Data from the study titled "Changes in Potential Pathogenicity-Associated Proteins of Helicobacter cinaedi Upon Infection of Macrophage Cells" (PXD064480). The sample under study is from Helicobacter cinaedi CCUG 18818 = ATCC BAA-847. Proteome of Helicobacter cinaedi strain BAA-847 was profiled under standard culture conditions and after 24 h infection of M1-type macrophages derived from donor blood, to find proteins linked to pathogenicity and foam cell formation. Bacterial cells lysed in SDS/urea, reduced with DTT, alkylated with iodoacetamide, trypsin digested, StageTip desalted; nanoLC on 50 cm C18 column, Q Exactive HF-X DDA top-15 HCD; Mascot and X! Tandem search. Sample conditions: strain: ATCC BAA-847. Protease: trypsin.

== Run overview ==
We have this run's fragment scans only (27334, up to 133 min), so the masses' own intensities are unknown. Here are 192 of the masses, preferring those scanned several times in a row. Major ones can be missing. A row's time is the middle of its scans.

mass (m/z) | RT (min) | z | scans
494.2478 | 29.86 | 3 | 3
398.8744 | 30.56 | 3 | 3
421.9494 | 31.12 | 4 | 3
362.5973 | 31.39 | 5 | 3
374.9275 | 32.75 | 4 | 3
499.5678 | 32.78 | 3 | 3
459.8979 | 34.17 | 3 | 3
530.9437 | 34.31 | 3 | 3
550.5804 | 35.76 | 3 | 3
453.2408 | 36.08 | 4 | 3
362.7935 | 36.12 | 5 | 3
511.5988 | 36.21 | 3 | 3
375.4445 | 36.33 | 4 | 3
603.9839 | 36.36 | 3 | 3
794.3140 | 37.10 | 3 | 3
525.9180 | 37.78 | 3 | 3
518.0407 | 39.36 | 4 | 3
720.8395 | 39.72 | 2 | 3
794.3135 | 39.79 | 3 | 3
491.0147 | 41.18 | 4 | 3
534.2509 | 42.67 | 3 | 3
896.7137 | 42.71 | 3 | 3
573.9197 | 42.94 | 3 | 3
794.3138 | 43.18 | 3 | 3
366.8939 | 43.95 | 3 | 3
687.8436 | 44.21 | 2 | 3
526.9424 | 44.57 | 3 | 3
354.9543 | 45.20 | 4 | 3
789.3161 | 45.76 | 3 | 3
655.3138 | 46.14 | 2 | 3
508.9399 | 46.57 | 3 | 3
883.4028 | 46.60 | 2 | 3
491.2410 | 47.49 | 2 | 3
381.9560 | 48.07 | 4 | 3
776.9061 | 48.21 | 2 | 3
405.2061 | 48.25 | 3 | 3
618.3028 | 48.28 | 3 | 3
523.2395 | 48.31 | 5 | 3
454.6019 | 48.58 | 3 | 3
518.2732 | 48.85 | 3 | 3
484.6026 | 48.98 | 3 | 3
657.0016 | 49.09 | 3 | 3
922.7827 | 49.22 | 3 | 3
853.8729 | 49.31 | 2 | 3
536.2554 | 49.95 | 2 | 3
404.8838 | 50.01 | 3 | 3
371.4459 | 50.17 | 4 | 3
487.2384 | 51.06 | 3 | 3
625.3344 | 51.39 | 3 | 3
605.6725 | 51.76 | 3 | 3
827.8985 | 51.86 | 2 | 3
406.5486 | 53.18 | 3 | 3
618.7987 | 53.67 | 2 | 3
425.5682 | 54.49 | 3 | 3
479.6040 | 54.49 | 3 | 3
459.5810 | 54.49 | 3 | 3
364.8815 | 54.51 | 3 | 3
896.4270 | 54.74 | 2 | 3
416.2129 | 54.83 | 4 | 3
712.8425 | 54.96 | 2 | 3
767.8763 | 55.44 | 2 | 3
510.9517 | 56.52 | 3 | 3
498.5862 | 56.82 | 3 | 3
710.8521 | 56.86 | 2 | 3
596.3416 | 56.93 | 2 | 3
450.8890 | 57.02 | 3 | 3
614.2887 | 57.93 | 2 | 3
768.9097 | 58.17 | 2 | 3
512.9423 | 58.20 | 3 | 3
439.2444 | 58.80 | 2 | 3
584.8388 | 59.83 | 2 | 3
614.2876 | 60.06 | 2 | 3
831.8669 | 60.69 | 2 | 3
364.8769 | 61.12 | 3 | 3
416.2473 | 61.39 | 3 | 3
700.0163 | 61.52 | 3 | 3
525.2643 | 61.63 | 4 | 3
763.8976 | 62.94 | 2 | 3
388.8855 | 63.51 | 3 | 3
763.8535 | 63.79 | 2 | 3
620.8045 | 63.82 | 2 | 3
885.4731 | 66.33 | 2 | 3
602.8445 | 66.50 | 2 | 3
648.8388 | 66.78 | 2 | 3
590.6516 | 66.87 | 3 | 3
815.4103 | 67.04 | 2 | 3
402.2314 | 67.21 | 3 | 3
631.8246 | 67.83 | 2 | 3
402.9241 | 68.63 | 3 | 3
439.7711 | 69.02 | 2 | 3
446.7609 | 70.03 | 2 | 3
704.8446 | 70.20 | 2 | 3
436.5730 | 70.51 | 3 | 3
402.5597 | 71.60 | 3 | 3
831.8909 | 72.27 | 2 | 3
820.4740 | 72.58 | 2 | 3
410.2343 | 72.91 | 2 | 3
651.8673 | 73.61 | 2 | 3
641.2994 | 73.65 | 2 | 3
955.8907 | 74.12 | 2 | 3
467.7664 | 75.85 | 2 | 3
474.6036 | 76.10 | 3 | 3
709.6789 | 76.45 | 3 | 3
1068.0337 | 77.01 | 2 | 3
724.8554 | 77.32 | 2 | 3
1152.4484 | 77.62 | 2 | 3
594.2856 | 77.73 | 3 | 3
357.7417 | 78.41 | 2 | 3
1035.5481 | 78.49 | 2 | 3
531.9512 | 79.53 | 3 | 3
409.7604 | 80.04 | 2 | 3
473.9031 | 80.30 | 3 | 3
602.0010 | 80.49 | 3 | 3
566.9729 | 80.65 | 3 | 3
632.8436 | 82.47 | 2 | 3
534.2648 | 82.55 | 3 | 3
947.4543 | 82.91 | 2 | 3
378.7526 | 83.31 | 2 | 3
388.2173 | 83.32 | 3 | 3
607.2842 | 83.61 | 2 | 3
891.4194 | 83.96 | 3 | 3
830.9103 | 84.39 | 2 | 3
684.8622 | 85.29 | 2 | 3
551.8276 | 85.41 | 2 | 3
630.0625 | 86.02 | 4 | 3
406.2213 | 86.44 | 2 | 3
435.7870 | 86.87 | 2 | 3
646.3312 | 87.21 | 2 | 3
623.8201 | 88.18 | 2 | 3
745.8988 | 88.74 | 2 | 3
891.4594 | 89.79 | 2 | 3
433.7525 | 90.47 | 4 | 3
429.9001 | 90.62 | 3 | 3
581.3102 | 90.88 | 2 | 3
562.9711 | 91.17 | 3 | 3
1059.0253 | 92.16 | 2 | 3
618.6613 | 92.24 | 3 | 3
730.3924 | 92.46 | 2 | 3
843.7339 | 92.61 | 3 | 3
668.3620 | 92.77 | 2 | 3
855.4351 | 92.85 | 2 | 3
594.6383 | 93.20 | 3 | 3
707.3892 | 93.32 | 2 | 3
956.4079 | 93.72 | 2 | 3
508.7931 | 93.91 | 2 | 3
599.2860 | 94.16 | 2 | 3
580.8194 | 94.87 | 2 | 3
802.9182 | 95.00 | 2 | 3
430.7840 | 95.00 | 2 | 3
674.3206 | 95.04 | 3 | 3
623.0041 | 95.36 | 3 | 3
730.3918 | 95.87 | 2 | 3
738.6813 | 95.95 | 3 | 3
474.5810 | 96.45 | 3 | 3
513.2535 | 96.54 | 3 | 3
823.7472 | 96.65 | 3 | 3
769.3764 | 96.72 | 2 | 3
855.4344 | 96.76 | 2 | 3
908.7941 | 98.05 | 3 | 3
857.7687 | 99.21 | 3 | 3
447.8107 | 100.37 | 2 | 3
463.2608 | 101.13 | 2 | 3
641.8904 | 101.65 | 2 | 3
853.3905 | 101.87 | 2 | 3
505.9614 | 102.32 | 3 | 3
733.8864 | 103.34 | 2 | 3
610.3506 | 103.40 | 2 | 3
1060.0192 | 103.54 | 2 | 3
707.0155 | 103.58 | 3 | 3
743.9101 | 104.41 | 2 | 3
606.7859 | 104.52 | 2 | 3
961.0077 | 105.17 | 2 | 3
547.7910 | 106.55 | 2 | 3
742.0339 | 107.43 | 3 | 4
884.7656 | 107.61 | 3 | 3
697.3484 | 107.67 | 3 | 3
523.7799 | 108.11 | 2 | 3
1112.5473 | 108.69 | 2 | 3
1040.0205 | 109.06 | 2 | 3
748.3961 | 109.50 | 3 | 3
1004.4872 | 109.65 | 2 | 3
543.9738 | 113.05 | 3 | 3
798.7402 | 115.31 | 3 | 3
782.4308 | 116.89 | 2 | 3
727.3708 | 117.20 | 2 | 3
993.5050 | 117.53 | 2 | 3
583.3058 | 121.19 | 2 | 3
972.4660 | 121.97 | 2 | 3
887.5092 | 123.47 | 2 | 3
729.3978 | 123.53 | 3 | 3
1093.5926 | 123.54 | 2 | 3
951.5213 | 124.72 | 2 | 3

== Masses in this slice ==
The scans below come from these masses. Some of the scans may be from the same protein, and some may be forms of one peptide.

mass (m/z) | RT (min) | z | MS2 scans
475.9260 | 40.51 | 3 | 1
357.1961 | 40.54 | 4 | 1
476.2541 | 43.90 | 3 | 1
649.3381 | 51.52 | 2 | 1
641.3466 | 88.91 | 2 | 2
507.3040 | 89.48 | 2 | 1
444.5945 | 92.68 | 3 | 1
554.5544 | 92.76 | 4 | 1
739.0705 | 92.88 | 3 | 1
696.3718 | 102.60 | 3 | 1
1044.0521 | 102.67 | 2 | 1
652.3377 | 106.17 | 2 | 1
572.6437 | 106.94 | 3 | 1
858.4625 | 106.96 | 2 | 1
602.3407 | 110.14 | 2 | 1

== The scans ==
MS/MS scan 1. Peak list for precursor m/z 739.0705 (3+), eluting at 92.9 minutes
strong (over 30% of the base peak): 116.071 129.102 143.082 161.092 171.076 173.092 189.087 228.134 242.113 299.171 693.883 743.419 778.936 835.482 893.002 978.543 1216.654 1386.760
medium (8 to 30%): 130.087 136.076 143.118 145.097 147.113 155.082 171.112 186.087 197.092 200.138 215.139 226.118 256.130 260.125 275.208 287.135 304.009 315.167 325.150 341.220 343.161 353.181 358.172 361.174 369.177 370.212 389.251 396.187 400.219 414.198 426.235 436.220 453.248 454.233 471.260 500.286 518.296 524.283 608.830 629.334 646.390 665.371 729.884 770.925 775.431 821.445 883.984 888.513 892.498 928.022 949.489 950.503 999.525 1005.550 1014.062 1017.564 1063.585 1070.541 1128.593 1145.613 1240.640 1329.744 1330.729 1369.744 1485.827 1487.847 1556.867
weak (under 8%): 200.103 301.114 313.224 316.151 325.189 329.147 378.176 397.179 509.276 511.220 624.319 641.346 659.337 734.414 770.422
Fragment assignments: y1 = 147.113, y2 = 275.208, y3 = 389.251, y4 = 518.296, y5 = 646.390, y6 = 775.431, y7 = 888.513, y8 = 1017.564, y9 = 1145.613, y10 = 1216.654, y10(2+) = 608.830, y11 = 1329.744, y11(2+) = 665.371, y12 = 1386.760, y12(2+) = 693.883, y13 = 1485.827, y13(2+) = 743.419, y14 = 1556.867, y14(2+) = 778.936, y15(2+) = 835.482, y16(2+) = 892.498, y17(2+) = 928.022, y18(2+) = 978.543, y19(2+) = 1014.062, b2 = 189.087, b3 = 260.125, b4 = 361.174, b7 = 659.337, y1-H2O = 129.102, y1-NH3 = 130.087, y4-H2O = 500.286, y9-NH3 = 1128.593, y12-NH3 = 1369.744, y13-H2O(2+) = 734.414, y14-NH3(2+) = 770.422, y16-NH3(2+) = 883.984, y19-NH3(2+) = 1005.550, b2-H2O = 171.076, b3-H2O = 242.113, b4-H2O = 343.161, b5-H2O = 414.198, a2 = 161.092, int(AV-CO) = 143.118, int(TA-CO) = 145.097, int(TA-H2O) = 155.082, int(AV) = 171.112, int(TA) = 173.092, int(AN) = 186.087, int(AQ) = 200.103, int(NL-CO) = 200.138, int(NL) = 228.134, int(TAN) = 287.135, int(ANL) = 299.171, int(AQE) = 329.147, int(LAVG) = 341.220, int(ATAN) = 358.172, int(TANL) = 400.219, y14-NH3(2+) iso1 = 770.925, y16(2+) iso1 = 893.002
Candidate sequences:
1) STATANLAVGLAQEIEKENKK (confidence 0.99)
From: Septum site-determining protein MinD (minD, A0AAI8MPW2)

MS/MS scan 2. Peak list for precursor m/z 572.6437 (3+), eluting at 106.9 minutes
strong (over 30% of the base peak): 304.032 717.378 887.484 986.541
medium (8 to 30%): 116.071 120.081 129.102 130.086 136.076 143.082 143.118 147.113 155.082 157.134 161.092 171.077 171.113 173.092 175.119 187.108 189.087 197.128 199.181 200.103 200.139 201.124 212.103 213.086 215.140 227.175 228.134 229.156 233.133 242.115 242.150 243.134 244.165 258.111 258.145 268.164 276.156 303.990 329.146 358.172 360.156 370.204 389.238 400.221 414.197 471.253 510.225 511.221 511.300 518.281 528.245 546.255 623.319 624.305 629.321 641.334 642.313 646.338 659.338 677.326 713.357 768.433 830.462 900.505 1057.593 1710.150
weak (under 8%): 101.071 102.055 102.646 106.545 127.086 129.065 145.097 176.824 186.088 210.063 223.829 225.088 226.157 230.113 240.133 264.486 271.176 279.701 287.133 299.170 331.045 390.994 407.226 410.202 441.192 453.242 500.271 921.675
Against scan 1, this peptide measures about 499.28 Da lighter. The peaks in common include scan 1's b2, b7 and y1. Shifted by that mass: that scan's y6 to 276.156 (y2 here), y7 to 389.238 (y3 here), y8 to 518.281 (y4 here), y9 to 646.338 (y5 here), y10 to 717.378 (y6 here).
Fragment assignments: y1 = 147.113, y2 = 276.156, y3 = 389.238, y4 = 518.281, y5 = 646.338, y6 = 717.378, y7 = 830.462, y8 = 887.484, y9 = 986.541, y10 = 1057.593, b2 = 189.087, b6 = 546.255, b7 = 659.338, y1-H2O = 129.102, y1-NH3 = 130.086, y2-H2O = 258.145, y4-H2O = 500.271, y5-NH3 = 629.321, y7-NH3(2+) = 407.226, b2-H2O = 171.077, b3-H2O = 242.115, b5-H2O = 414.197, b6-H2O = 528.245, b7-H2O = 641.334, b7-NH3 = 642.313, b8-NH3 = 713.357, a2 = 161.092, int(AV-CO) = 143.118, int(TA-CO) = 145.097, int(TA-H2O) = 155.082, int(AV) = 171.113, int(TA) = 173.092, int(AN) = 186.088, int(AQ) = 200.103, int(NL-CO) = 200.139, int(EI-CO) = 215.140, int(NL) = 228.134, int(QE-CO) = 230.113, int(GLA) = 242.150, int(EI) = 243.134, int(QE) = 258.111, int(TAN) = 287.133, int(ANL) = 299.170, int(AQE) = 329.146, int(ATAN) = 358.172, int(TANL) = 400.221, immonium Q = 101.071, immonium E = 102.055
Candidate sequences:
1) STATANLAVGLAQEIEK (confidence 0.99)
From: Septum site-determining protein MinD (minD, A0AAI8MPW2)

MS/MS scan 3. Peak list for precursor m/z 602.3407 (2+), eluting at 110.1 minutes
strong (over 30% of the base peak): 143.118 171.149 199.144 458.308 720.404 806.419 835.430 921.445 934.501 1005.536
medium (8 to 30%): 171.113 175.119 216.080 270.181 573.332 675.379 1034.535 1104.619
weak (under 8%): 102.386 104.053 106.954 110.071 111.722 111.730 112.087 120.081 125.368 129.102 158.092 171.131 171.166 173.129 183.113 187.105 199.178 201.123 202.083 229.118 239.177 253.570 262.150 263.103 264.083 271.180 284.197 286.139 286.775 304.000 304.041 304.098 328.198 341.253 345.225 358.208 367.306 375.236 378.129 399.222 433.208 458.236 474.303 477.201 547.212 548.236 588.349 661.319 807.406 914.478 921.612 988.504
Fragment assignments: y1 = 175.119, y3 = 345.225, y4 = 458.308, y5 = 573.332, y6 = 720.404, y7 = 835.430, y8 = 934.501, y9 = 1005.536, b2 = 199.144, b3 = 270.181, y1-NH3 = 158.092, y2-NH3 = 271.180, y3-NH3 = 328.198, y9-NH3 = 988.504, a2 = 171.149, int(DI-CO) = 201.123, int(DI) = 229.118, int(DF) = 263.103, int(AVD) = 286.139, int(DFD) = 378.129, int(AVDF) = 433.208, int(VDFD) = 477.201, immonium R-NH3 = 112.087, immonium F = 120.081
Candidate sequences:
1) VVAVDFDIGLR (confidence 0.99)
From: Septum site-determining protein MinD (minD, A0AAI8MPW2)
Another precursor seems to contribute: GLLDMSNVLSR, 2+, precursor 602.82. Ions: b2 = 171.113, y2 = 262.150, b3 = 284.197, y3 = 375.236, b4 = 399.222, y4 = 474.303, y5 = 588.349, y6 = 675.379, y7 = 806.419, y8 = 921.445, y9 = 1034.535

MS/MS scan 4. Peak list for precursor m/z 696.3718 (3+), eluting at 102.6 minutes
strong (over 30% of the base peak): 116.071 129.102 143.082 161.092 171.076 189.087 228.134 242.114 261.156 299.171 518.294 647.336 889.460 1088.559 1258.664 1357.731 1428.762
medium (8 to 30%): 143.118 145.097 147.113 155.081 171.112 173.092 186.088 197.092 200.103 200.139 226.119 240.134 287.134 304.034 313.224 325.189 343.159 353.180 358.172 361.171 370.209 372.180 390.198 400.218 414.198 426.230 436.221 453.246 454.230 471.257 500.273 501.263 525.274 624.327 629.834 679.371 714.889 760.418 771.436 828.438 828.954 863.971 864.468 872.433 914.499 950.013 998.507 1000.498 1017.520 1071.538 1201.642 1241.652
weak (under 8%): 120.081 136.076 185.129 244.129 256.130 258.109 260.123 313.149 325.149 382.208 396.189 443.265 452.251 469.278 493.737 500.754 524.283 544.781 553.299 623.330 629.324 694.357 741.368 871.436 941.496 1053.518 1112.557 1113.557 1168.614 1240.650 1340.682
Compared with scan 1, the neutral mass is about 128.10 Da lighter. Shared peaks include scan 1's b2, b3, b4 and y1. Shifted by that mass: scan 1's y3 to 261.156 (y2 here), y4 to 390.198 (y3 here), y5 to 518.294 (y4 here), y6 to 647.336 (y5 here), y7 to 760.418 (y6 here).
Fragment assignments: y1 = 147.113, y2 = 261.156, y3 = 390.198, y4 = 518.294, y5 = 647.336, y6 = 760.418, y7 = 889.460, y8 = 1017.520, y9 = 1088.559, y9(2+) = 544.781, y10 = 1201.642, y11 = 1258.664, y11(2+) = 629.834, y12 = 1357.731, y12(2+) = 679.371, y13 = 1428.762, y13(2+) = 714.889, y14(2+) = 771.436, y16(2+) = 863.971, y17(2+) = 914.499, y18(2+) = 950.013, b2 = 189.087, b3 = 260.123, b4 = 361.171, y1-H2O = 129.102, y2-NH3 = 244.129, y4-NH3 = 501.263, y5-H2O = 629.324, y7-NH3 = 872.433, y8-NH3 = 1000.498, y8-NH3(2+) = 500.754, y9-NH3 = 1071.538, y11-H2O = 1240.650, y18-NH3(2+) = 941.496, b2-H2O = 171.076, b3-H2O = 242.114, b4-H2O = 343.159, b5-H2O = 414.198, a2 = 161.092, int(AV-CO) = 143.118, int(TA-CO) = 145.097, int(TA-H2O) = 155.081, int(AV) = 171.112, int(TA) = 173.092, int(LA) = 185.129, int(AN) = 186.088, int(AQ) = 200.103, int(NL-CO) = 200.139, int(NL) = 228.134, int(QE) = 258.109, int(TAN) = 287.134, int(ANL) = 299.171, int(ATAN) = 358.172, int(ANLA) = 370.209, int(EIE) = 372.180, int(TANL) = 400.218, int(EIEK) = 500.273, y16(2+) iso1 = 864.468
Candidate sequences:
1) STATANLAVGLAQEIEKENK (confidence 0.99)
From: Septum site-determining protein MinD (minD, A0AAI8MPW2)

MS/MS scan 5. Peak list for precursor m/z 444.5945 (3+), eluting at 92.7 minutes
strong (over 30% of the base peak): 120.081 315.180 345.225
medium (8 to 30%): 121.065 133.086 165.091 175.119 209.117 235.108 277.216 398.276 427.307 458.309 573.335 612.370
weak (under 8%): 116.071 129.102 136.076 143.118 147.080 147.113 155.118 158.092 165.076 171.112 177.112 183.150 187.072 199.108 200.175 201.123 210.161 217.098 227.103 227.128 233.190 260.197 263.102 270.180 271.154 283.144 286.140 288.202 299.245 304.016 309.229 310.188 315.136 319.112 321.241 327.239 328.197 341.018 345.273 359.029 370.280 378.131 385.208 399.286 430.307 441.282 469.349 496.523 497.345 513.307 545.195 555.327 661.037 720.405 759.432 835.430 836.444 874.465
Compared with scan 3, the neutral mass is about 128.09 Da heavier. Shared peaks include scan 3's y1, y3, y4, y5, y6 and y7. Shifted by that mass: scan 3's b2 to 327.239 (b3 here), b3 to 398.276 (b4 here).
Fragment assignments: y1 = 175.119, y2 = 288.202, y3 = 345.225, y4 = 458.309, y5 = 573.335, y6 = 720.405, y7 = 835.430, b3 = 327.239, b4 = 398.276, b5 = 497.345, b6 = 612.370, b8 = 874.465, y1-NH3 = 158.092, y3-NH3 = 328.197, y4-NH3 = 441.282, y5-H2O = 555.327, b2-H2O = 210.161, b3-H2O = 309.229, b3-H2O(2+) = 155.118, a2 = 200.175, a3 = 299.245, a4 = 370.280, a5 = 469.349, int(VVA) = 270.180, int(AVD) = 286.140, int(DFD) = 378.131, int(VAVD) = 385.208, immonium F = 120.081
Candidate sequences:
1) KVVAVDFDIGLR (confidence 0.99)
From: Septum site-determining protein MinD (minD, A0AAI8MPW2)

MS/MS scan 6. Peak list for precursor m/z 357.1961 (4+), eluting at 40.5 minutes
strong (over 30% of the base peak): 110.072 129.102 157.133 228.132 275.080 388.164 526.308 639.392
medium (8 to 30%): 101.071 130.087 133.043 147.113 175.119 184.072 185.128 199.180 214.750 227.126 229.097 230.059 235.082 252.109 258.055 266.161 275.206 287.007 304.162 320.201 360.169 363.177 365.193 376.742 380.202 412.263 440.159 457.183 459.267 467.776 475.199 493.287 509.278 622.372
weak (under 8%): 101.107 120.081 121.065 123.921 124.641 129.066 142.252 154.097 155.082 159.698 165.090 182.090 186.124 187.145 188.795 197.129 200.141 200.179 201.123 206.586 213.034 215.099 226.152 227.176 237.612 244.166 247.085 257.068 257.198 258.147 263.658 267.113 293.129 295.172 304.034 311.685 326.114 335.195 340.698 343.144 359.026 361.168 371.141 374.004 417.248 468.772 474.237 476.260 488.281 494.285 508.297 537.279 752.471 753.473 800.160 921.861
Fragment assignments: y1 = 147.113, y2 = 275.206, y3 = 412.263, y4 = 526.308, y4(2+) = 263.658, y5 = 639.392, y5(2+) = 320.201, y6 = 752.471, y6(2+) = 376.742, b2 = 275.080, b3 = 388.164, b4 = 475.199, y1-H2O = 129.102, y1-NH3 = 130.087, y2-H2O = 257.198, y4-H2O = 508.297, y4-NH3 = 509.278, y5-NH3 = 622.372, y5-NH3(2+) = 311.685, y8-NH3(2+) = 467.776, b2-H2O = 257.068, b2-NH3 = 258.055, b3-NH3 = 371.141, b4-H2O = 457.183, a1 = 133.043, a2 = 247.085, a3 = 360.169, int(AL-CO) = 157.133, int(AL) = 185.128, int(LI-CO) = 199.180, int(NL-CO) = 200.141, int(LS) = 201.123, int(LI) = 227.176, int(NL) = 228.132, int(NH) = 252.109, int(HK) = 266.161, int(INH) = 365.193, int(NHK) = 380.202, int(INHK) = 493.287, immonium Q = 101.071, immonium K = 101.107, immonium H = 110.072
Candidate sequences:
1) C(cam)NLSQALINHKK (confidence 0.99)
From: Septum site-determining protein MinD (minD, A0AAI8MPW2)

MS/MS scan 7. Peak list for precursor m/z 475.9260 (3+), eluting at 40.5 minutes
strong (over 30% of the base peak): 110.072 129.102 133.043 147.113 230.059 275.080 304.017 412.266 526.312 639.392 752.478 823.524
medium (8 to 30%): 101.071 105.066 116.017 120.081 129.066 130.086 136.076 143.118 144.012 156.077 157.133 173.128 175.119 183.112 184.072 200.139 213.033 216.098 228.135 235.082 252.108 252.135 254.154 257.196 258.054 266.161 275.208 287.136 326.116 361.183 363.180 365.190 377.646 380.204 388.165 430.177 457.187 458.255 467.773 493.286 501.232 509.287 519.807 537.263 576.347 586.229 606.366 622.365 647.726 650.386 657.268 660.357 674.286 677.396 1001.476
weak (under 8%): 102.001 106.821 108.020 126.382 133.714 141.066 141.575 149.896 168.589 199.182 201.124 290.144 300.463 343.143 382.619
The same neutral mass as scan 6, at another charge and at about the same time. Recurring here: that scan's b2, b3, y1, y2, y3, y4, y5 and y6.
Fragment assignments: y1 = 147.113, y2 = 275.208, y3 = 412.266, y4 = 526.312, y5 = 639.392, y6 = 752.478, y7 = 823.524, y9(2+) = 519.807, y10(2+) = 576.347, b2 = 275.080, b3 = 388.165, b6 = 674.286, y1-H2O = 129.102, y1-NH3 = 130.086, y2-H2O = 257.196, y4-NH3 = 509.287, y5-NH3 = 622.365, y8-NH3(2+) = 467.773, b2-NH3 = 258.054, b4-H2O = 457.187, b5-NH3 = 586.229, b6-NH3 = 657.268, a1 = 133.043, int(LS-CO) = 173.128, int(LS-H2O) = 183.112, int(NL-CO) = 200.139, int(LS) = 201.124, int(SQ) = 216.098, int(NL) = 228.135, int(NH) = 252.108, int(HK) = 266.161, int(SQA) = 287.136, int(INH) = 365.190, int(NHK) = 380.204, int(INHK) = 493.286, immonium Q = 101.071, immonium H = 110.072
Candidate sequences:
1) C(cam)NLSQALINHKK (confidence 0.99)
From: Septum site-determining protein MinD (minD, A0AAI8MPW2)

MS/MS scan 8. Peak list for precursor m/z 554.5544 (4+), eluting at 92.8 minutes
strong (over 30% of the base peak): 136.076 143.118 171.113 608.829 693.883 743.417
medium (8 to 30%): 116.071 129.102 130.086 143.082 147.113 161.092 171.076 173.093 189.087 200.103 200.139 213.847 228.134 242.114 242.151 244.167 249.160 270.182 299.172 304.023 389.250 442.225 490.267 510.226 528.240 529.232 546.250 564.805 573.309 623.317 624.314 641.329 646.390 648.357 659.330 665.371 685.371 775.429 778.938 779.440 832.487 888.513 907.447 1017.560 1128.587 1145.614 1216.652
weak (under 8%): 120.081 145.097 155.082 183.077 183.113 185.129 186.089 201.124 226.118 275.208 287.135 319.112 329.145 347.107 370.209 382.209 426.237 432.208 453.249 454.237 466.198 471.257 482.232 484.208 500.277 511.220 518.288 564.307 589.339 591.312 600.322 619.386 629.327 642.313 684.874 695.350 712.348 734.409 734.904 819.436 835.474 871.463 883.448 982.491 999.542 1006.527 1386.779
Same neutral mass as scan 1, at another charge and at about the same time. The peaks in common include scan 1's y9, y10, y10(2+), y11(2+), y12(2+), y13(2+), y14(2+) and y15(2+).
Fragment assignments: y1 = 147.113, y2 = 275.208, y3 = 389.250, y4 = 518.288, y5 = 646.390, y6 = 775.429, y7 = 888.513, y8 = 1017.560, y9 = 1145.614, y9(2+) = 573.309, y10 = 1216.652, y10(2+) = 608.829, y11(2+) = 665.371, y12(2+) = 693.883, y13(2+) = 743.417, y14(2+) = 778.938, y15(2+) = 835.474, b2 = 189.087, b5 = 432.208, b6 = 546.250, b7 = 659.330, b11 = 999.542, y1-H2O = 129.102, y1-NH3 = 130.086, y4-H2O = 500.277, y9-NH3 = 1128.587, y9-H2O(2+) = 564.307, y9-NH3(2+) = 564.805, y10-NH3(2+) = 600.322, y12-H2O(2+) = 684.874, y12-NH3(2+) = 685.371, y13-H2O(2+) = 734.409, y13-NH3(2+) = 734.904, b2-H2O = 171.076, b3-H2O = 242.114, b6-H2O = 528.240, b6-NH3 = 529.232, b7-H2O = 641.329, b7-NH3 = 642.313, a2 = 161.092, int(AV-CO) = 143.118, int(TA-CO) = 145.097, int(TA-H2O) = 155.082, int(AV) = 171.113, int(TA) = 173.093, int(LA) = 185.129, int(AN) = 186.089, int(AQ) = 200.103, int(NL-CO) = 200.139, int(NL) = 228.134, int(GLA) = 242.151, int(VGL) = 270.182, int(TAN) = 287.135, int(ANL) = 299.172, int(AQE) = 329.145, int(ANLA) = 370.209, y14(2+) iso1 = 779.440
Candidate sequences:
1) STATANLAVGLAQEIEKENKK (confidence 0.99)
From: Septum site-determining protein MinD (minD, A0AAI8MPW2)

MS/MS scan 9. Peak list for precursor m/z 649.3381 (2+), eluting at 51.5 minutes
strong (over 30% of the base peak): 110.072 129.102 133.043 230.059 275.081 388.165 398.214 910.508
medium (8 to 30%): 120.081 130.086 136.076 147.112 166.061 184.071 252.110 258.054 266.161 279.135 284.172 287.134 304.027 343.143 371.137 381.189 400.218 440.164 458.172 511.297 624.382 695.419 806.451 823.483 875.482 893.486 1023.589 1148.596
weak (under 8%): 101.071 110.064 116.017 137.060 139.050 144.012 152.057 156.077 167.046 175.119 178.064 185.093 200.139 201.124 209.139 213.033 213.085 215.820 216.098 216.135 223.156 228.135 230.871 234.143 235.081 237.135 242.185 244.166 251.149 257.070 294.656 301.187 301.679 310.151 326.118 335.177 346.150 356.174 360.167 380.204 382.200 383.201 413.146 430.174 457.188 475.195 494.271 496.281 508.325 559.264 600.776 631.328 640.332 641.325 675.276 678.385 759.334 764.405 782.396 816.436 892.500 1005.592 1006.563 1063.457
Against scan 6, this peptide measures about 128.09 Da lighter. Recurring here: that scan's b2, b3, b4 and y1. Moved by the same mass: scan 6's y3 to 284.172 (y2 here), y4 to 398.214 (y3 here), y5 to 511.297 (y4 here), y6 to 624.382 (y5 here).
Fragment assignments: y1 = 147.112, y2 = 284.172, y3 = 398.214, y4 = 511.297, y5 = 624.382, y6 = 695.419, y7 = 823.483, y8 = 910.508, y9 = 1023.589, b2 = 275.081, b3 = 388.165, b4 = 475.195, y1-H2O = 129.102, y1-NH3 = 130.086, y2-H2O = 266.161, y3-H2O = 380.204, y3-NH3 = 381.189, y4-NH3 = 494.271, y6-NH3 = 678.385, y7-NH3 = 806.451, y8-H2O = 892.500, y8-NH3 = 893.486, y9-NH3 = 1006.563, b2-H2O = 257.070, b2-NH3 = 258.054, b3-NH3 = 371.137, b4-H2O = 457.188, b4-NH3 = 458.172, a1 = 133.043, a3 = 360.167, precursor-H2O(2+) = 640.332, int(NL-CO) = 200.139, int(LS) = 201.124, int(SQ) = 216.098, int(NL) = 228.135, int(NH) = 252.110, int(SQA) = 287.134, int(LSQA) = 400.218, immonium Q = 101.071, immonium H = 110.072
Candidate sequences:
1) C(cam)NLSQALINHK (confidence 0.99)
From: Septum site-determining protein MinD (minD, A0AAI8MPW2)

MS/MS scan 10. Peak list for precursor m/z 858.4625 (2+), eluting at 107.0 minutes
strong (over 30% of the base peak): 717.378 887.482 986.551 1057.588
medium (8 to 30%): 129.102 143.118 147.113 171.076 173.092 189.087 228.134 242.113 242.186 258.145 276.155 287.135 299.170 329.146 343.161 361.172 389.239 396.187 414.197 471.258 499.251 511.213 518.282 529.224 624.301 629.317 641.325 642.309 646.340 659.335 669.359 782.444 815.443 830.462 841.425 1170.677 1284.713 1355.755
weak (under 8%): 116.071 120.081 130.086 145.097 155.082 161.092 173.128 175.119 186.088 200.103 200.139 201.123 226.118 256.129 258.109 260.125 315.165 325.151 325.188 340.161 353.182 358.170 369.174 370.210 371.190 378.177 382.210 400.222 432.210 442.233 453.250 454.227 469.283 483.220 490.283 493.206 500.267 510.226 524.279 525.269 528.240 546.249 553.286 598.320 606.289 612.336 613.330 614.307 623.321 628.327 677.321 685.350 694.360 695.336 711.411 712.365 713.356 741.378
Same neutral mass as scan 2, at another charge and at about the same time. Recurring here: scan 2's y3, y4, y5, y6, y7, y8, y9 and y10.
Fragment assignments: y1 = 147.113, y2 = 276.155, y3 = 389.239, y4 = 518.282, y5 = 646.340, y6 = 717.378, y7 = 830.462, y8 = 887.482, y9 = 986.551, y10 = 1057.588, y11 = 1170.677, y12 = 1284.713, y13 = 1355.755, b2 = 189.087, b3 = 260.125, b4 = 361.172, b5 = 432.210, b6 = 546.249, b7 = 659.335, y1-H2O = 129.102, y1-NH3 = 130.086, y2-H2O = 258.145, y4-H2O = 500.267, y5-H2O = 628.327, y5-NH3 = 629.317, b2-H2O = 171.076, b3-H2O = 242.113, b4-H2O = 343.161, b5-H2O = 414.197, b6-H2O = 528.240, b6-NH3 = 529.224, b7-H2O = 641.325, b7-NH3 = 642.309, b8-H2O = 712.365, a2 = 161.092, int(TA-CO) = 145.097, int(TA-H2O) = 155.082, int(TA) = 173.092, int(AN) = 186.088, int(AQ) = 200.103, int(NL-CO) = 200.139, int(NL) = 228.134, int(QE) = 258.109, int(TAN) = 287.135, int(ANL) = 299.170, int(AQE) = 329.146, int(QEI-H2O) = 353.182, int(ATAN) = 358.170, int(ANLA) = 370.210, int(QEI) = 371.190, int(TANL) = 400.222
Candidate sequences:
1) STATANLAVGLAQEIEK (confidence 0.99)
From: Septum site-determining protein MinD (minD, A0AAI8MPW2)

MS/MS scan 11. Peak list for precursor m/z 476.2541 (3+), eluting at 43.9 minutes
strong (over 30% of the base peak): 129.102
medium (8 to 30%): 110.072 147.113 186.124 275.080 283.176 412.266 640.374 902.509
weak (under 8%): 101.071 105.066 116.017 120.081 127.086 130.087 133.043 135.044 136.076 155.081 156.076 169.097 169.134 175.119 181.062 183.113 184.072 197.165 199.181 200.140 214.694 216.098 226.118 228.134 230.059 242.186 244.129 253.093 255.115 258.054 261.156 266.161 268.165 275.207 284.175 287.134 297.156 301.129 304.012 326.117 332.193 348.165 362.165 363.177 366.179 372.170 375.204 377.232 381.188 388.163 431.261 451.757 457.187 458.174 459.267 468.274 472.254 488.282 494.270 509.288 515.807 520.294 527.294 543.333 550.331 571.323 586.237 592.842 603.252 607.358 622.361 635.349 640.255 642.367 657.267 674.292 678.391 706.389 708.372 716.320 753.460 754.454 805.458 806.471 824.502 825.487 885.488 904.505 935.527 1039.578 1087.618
Relative to scan 7, the neutral mass is about 0.98 Da heavier. Shared peaks include scan 7's b2, b3, b6, y1, y2 and y3. Shifted by that mass, divided by the ion's charge: scan 7's y4 to 527.294, y5 to 640.374, y6 to 753.460, y7 to 824.502, y9(2+) to 520.294.
Fragment assignments: y1 = 147.113, y2 = 275.207, y3 = 412.266, y4 = 527.294, y5 = 640.374, y6 = 753.460, y6(2+) = 377.232, y7 = 824.502, y9 = 1039.578, y9(2+) = 520.294, b2 = 275.080, b3 = 388.163, b5 = 603.252, b6 = 674.292, y1-H2O = 129.102, y1-NH3 = 130.087, y8-NH3 = 935.527, y8-NH3(2+) = 468.274, b2-NH3 = 258.054, b4-H2O = 457.187, b4-NH3 = 458.174, b5-NH3 = 586.237, b6-NH3 = 657.267, a1 = 133.043, int(SQA) = 287.134, int(IN(deam)H) = 366.179, int(N(deam)HK) = 381.188, int(IN(deam)HK) = 494.270, immonium Q = 101.071, immonium H = 110.072
Candidate sequences:
1) C(cam)NLSQALIN(deam)HKK (confidence 0.99)
From: Septum site-determining protein MinD (minD, A0AAI8MPW2)

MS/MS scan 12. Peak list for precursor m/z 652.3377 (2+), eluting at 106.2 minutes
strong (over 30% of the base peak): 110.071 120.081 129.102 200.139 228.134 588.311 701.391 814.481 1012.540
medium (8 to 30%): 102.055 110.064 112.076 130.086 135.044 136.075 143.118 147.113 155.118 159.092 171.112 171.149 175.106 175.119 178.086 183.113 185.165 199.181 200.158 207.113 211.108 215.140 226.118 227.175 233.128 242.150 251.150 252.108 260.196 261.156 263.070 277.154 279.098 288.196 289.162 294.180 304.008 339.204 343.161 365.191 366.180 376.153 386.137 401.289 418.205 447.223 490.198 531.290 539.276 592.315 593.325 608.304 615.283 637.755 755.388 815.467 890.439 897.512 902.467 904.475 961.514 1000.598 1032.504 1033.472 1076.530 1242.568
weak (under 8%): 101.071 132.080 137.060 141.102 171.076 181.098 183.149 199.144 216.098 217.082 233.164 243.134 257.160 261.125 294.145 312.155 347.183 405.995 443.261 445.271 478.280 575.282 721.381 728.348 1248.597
Fragment assignments: y1 = 175.119, y2 = 289.162, y3 = 418.205, y4 = 531.290, y5 = 588.311, y6 = 701.391, y7 = 814.481, y8 = 961.514, y9 = 1076.530, b2 = 228.134, b3 = 343.161, b4 = 490.198, y8-CH4SO = 897.512, y9-CH4SO = 1012.540, b2-NH3 = 211.108, a2 = 200.139, int(LDM(ox)) = 376.153, immonium E = 102.055
Candidate sequences:
1) NLDM(ox)LLGLENR (confidence 0.99)
From: Septum site-determining protein MinD (minD, A0AAI8MPW2)

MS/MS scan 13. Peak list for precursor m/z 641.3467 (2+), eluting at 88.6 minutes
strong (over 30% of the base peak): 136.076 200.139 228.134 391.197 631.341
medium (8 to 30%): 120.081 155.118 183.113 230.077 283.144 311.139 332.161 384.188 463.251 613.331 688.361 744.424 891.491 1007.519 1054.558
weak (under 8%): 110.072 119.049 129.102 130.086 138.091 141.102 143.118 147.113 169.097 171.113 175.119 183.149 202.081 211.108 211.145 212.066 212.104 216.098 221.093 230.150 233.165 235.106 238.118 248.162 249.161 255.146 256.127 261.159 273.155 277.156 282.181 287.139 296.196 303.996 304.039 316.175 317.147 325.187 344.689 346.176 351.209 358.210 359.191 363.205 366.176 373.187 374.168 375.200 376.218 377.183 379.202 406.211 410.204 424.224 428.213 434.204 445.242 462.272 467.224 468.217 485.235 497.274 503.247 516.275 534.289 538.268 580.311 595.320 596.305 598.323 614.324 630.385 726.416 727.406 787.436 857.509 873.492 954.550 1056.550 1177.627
Fragment assignments: y1 = 147.113, y2 = 248.162, y3 = 376.218, y4 = 463.251, y5 = 534.289, y6 = 631.341, y6(2+) = 316.175, y7 = 744.424, y8 = 891.491, y9 = 1054.558, b2 = 228.134, b3 = 391.197, b4 = 538.268, y1-H2O = 129.102, y1-NH3 = 130.086, y2-H2O = 230.150, y3-H2O = 358.210, y3-NH3 = 359.191, y4-H2O = 445.242, y5-H2O = 516.275, y6-H2O = 613.331, y7-H2O = 726.416, y7-NH3 = 727.406, y8-H2O = 873.492, b2-NH3 = 211.108, b3-H2O = 373.187, b3-NH3 = 374.168, a2 = 200.139, a3 = 363.205, int(PA-CO) = 141.102, int(PA) = 169.097, int(LP-CO) = 183.149, int(LP) = 211.145, int(SQ) = 216.098, int(FL-CO) = 233.165, int(PAS-H2O) = 238.118, int(LY-CO) = 249.161, int(PAS) = 256.127, int(FL) = 261.159, int(LY) = 277.156, int(LPA) = 282.181, int(YF-CO) = 283.144, int(YF) = 311.139, int(SQT) = 317.147, int(PASQ) = 384.188, int(LYF) = 424.224, int(PASQT) = 485.235, immonium F = 120.081, immonium Y = 136.076
Candidate sequences:
1) NLYFLPASQTK (confidence 0.99)
From: Septum site-determining protein MinD (minD, A0AAI8MPW2)

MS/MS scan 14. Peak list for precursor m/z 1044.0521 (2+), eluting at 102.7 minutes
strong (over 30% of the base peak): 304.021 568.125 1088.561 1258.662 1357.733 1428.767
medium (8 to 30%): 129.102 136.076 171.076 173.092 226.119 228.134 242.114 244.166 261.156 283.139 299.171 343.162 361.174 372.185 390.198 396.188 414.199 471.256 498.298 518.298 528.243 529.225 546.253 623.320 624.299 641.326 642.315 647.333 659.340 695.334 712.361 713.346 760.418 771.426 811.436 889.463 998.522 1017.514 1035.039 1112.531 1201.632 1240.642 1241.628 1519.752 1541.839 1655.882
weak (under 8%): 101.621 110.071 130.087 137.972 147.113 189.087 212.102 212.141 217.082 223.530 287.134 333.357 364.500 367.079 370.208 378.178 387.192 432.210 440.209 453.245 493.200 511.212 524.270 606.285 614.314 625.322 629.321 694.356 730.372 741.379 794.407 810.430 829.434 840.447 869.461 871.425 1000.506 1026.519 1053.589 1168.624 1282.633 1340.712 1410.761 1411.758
The same neutral mass as scan 4, at another charge and at about the same time. Recurring here: scan 4's y7, y8, y9, y10, y11, y12, y13 and y14(2+).
Fragment assignments: y1 = 147.113, y2 = 261.156, y3 = 390.198, y4 = 518.298, y5 = 647.333, y6 = 760.418, y7 = 889.463, y8 = 1017.514, y9 = 1088.561, y10 = 1201.632, y11 = 1258.662, y12 = 1357.733, y13 = 1428.767, y14 = 1541.839, y14(2+) = 771.426, y15 = 1655.882, b2 = 189.087, b4 = 361.174, b5 = 432.210, b6 = 546.253, b7 = 659.340, b8 = 730.372, b9 = 829.434, y1-H2O = 129.102, y1-NH3 = 130.087, y3-H2O = 372.185, y5-H2O = 629.321, y8-NH3 = 1000.506, y11-H2O = 1240.642, y11-NH3 = 1241.628, y12-NH3 = 1340.712, y13-H2O = 1410.761, y13-NH3 = 1411.758, b2-H2O = 171.076, b3-H2O = 242.114, b4-H2O = 343.162, b5-H2O = 414.199, b6-H2O = 528.243, b6-NH3 = 529.225, b7-H2O = 641.326, b7-NH3 = 642.315, b8-H2O = 712.361, b8-NH3 = 713.346, b9-H2O = 811.436, b17-H2O(2+) = 840.447, precursor-H2O(2+) = 1035.039, int(TA) = 173.092, int(NL) = 228.134, int(TAN) = 287.134, int(ANL) = 299.171, int(ANLA) = 370.208
Candidate sequences:
1) STATANLAVGLAQEIEKENK (confidence 0.99)
From: Septum site-determining protein MinD (minD, A0AAI8MPW2)

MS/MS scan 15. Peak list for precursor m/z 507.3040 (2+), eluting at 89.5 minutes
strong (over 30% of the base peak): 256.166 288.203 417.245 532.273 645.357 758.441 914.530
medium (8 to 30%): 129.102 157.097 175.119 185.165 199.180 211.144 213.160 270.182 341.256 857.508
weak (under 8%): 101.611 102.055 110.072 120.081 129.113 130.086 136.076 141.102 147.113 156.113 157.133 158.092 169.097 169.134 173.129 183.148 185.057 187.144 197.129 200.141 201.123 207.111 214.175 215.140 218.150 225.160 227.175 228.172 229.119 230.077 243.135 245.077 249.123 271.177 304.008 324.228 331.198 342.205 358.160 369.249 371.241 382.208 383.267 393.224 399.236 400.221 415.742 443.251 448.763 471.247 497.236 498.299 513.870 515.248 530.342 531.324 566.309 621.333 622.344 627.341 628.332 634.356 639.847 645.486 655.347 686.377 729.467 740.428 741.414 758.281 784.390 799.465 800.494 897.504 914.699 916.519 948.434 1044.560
Fragment assignments: y1 = 175.119, y2 = 288.203, y3 = 417.245, y4 = 532.273, y5 = 645.357, y6 = 758.441, y7 = 857.508, y8 = 914.530, b2 = 157.097, b3 = 256.166, b4 = 369.249, y1-NH3 = 158.092, y2-NH3 = 271.177, y3-H2O = 399.236, y3-NH3 = 400.221, y4-NH3 = 515.248, y5-H2O = 627.341, y5-NH3 = 628.332, y6-H2O = 740.428, y6-NH3 = 741.414, y8-NH3 = 897.504, y8-H2O(2+) = 448.763, a2 = 129.102, a3 = 228.172, a4 = 341.256, precursor-H2O(2+) = 498.299, int(VL-CO) = 185.165, int(LI-CO) = 199.180, int(ID-CO) = 201.123, int(VL) = 213.160, int(EL-CO) = 215.140, int(LI) = 227.175, int(ID) = 229.119, int(EL) = 243.135, int(DE) = 245.077, int(GVL) = 270.182, int(LID) = 342.205, int(IDE) = 358.160, int(GVLI) = 383.267, int(LIDE) = 471.247, immonium E = 102.055, immonium R = 129.113
Candidate sequences:
1) VGVLIDELR (confidence 0.99)
From: Septum site-determining protein MinD (minD, A0AAI8MPW2)

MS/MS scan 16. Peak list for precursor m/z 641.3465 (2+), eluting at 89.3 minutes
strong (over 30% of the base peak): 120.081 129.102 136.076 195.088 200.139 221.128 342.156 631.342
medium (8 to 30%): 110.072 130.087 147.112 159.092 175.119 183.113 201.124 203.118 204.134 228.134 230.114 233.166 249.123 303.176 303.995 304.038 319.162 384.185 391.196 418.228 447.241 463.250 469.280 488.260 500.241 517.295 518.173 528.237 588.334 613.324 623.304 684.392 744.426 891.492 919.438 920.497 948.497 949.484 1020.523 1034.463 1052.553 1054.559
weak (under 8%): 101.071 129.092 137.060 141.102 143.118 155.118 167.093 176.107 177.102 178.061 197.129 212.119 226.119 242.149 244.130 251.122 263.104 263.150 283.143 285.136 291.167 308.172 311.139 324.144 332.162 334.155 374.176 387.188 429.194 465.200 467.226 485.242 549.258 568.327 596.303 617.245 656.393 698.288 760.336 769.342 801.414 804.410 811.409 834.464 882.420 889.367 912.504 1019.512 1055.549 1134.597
The same precursor as scan 13. Recurring here: scan 13's b2, b3, y1, y4, y6, y7, y8 and y9.
Fragment assignments: y1 = 147.112, y4 = 463.250, y6 = 631.342, y7 = 744.426, y8 = 891.492, y9 = 1054.559, b2 = 228.134, b3 = 391.196, y1-H2O = 129.102, y1-NH3 = 130.087, y6-H2O = 613.324, b3-NH3 = 374.176, a2 = 200.139, int(PASQ) = 384.185, immonium Q = 101.071, immonium F = 120.081, immonium Y = 136.076
Candidate sequences:
1) NLYFLPASQTK (confidence 0.99)
From: Septum site-determining protein MinD (minD, A0AAI8MPW2)

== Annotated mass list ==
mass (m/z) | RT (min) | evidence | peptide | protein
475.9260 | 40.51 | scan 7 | C(cam)NLSQALINHKK | minD
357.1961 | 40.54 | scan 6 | C(cam)NLSQALINHKK | minD
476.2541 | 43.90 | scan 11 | C(cam)NLSQALIN(deam)HKK | minD
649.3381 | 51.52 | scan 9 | C(cam)NLSQALINHK | minD
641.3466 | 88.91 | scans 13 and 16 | NLYFLPASQTK | minD
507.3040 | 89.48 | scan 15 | VGVLIDELR | minD
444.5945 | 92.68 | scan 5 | KVVAVDFDIGLR | minD
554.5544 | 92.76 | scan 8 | STATANLAVGLAQEIEKENKK | minD
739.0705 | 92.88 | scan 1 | STATANLAVGLAQEIEKENKK | minD
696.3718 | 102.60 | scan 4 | STATANLAVGLAQEIEKENK | minD
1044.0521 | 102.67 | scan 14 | STATANLAVGLAQEIEKENK | minD
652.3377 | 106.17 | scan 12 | NLDM(ox)LLGLENR | minD
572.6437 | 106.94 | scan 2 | STATANLAVGLAQEIEK | minD
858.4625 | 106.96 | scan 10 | STATANLAVGLAQEIEK | minD
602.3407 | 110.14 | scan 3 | VVAVDFDIGLR | minD

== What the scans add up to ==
- Scans 1, 2, 3, 4, 5, 6, 7, 8, 9, 10, 11, 12, 13, 14, 15 and 16: 10 peptides of Septum site-determining protein MinD (minD, A0AAI8MPW2). These scans cover residues 17-59, 72-83, 86-96 and 106-114 of its 271 residues.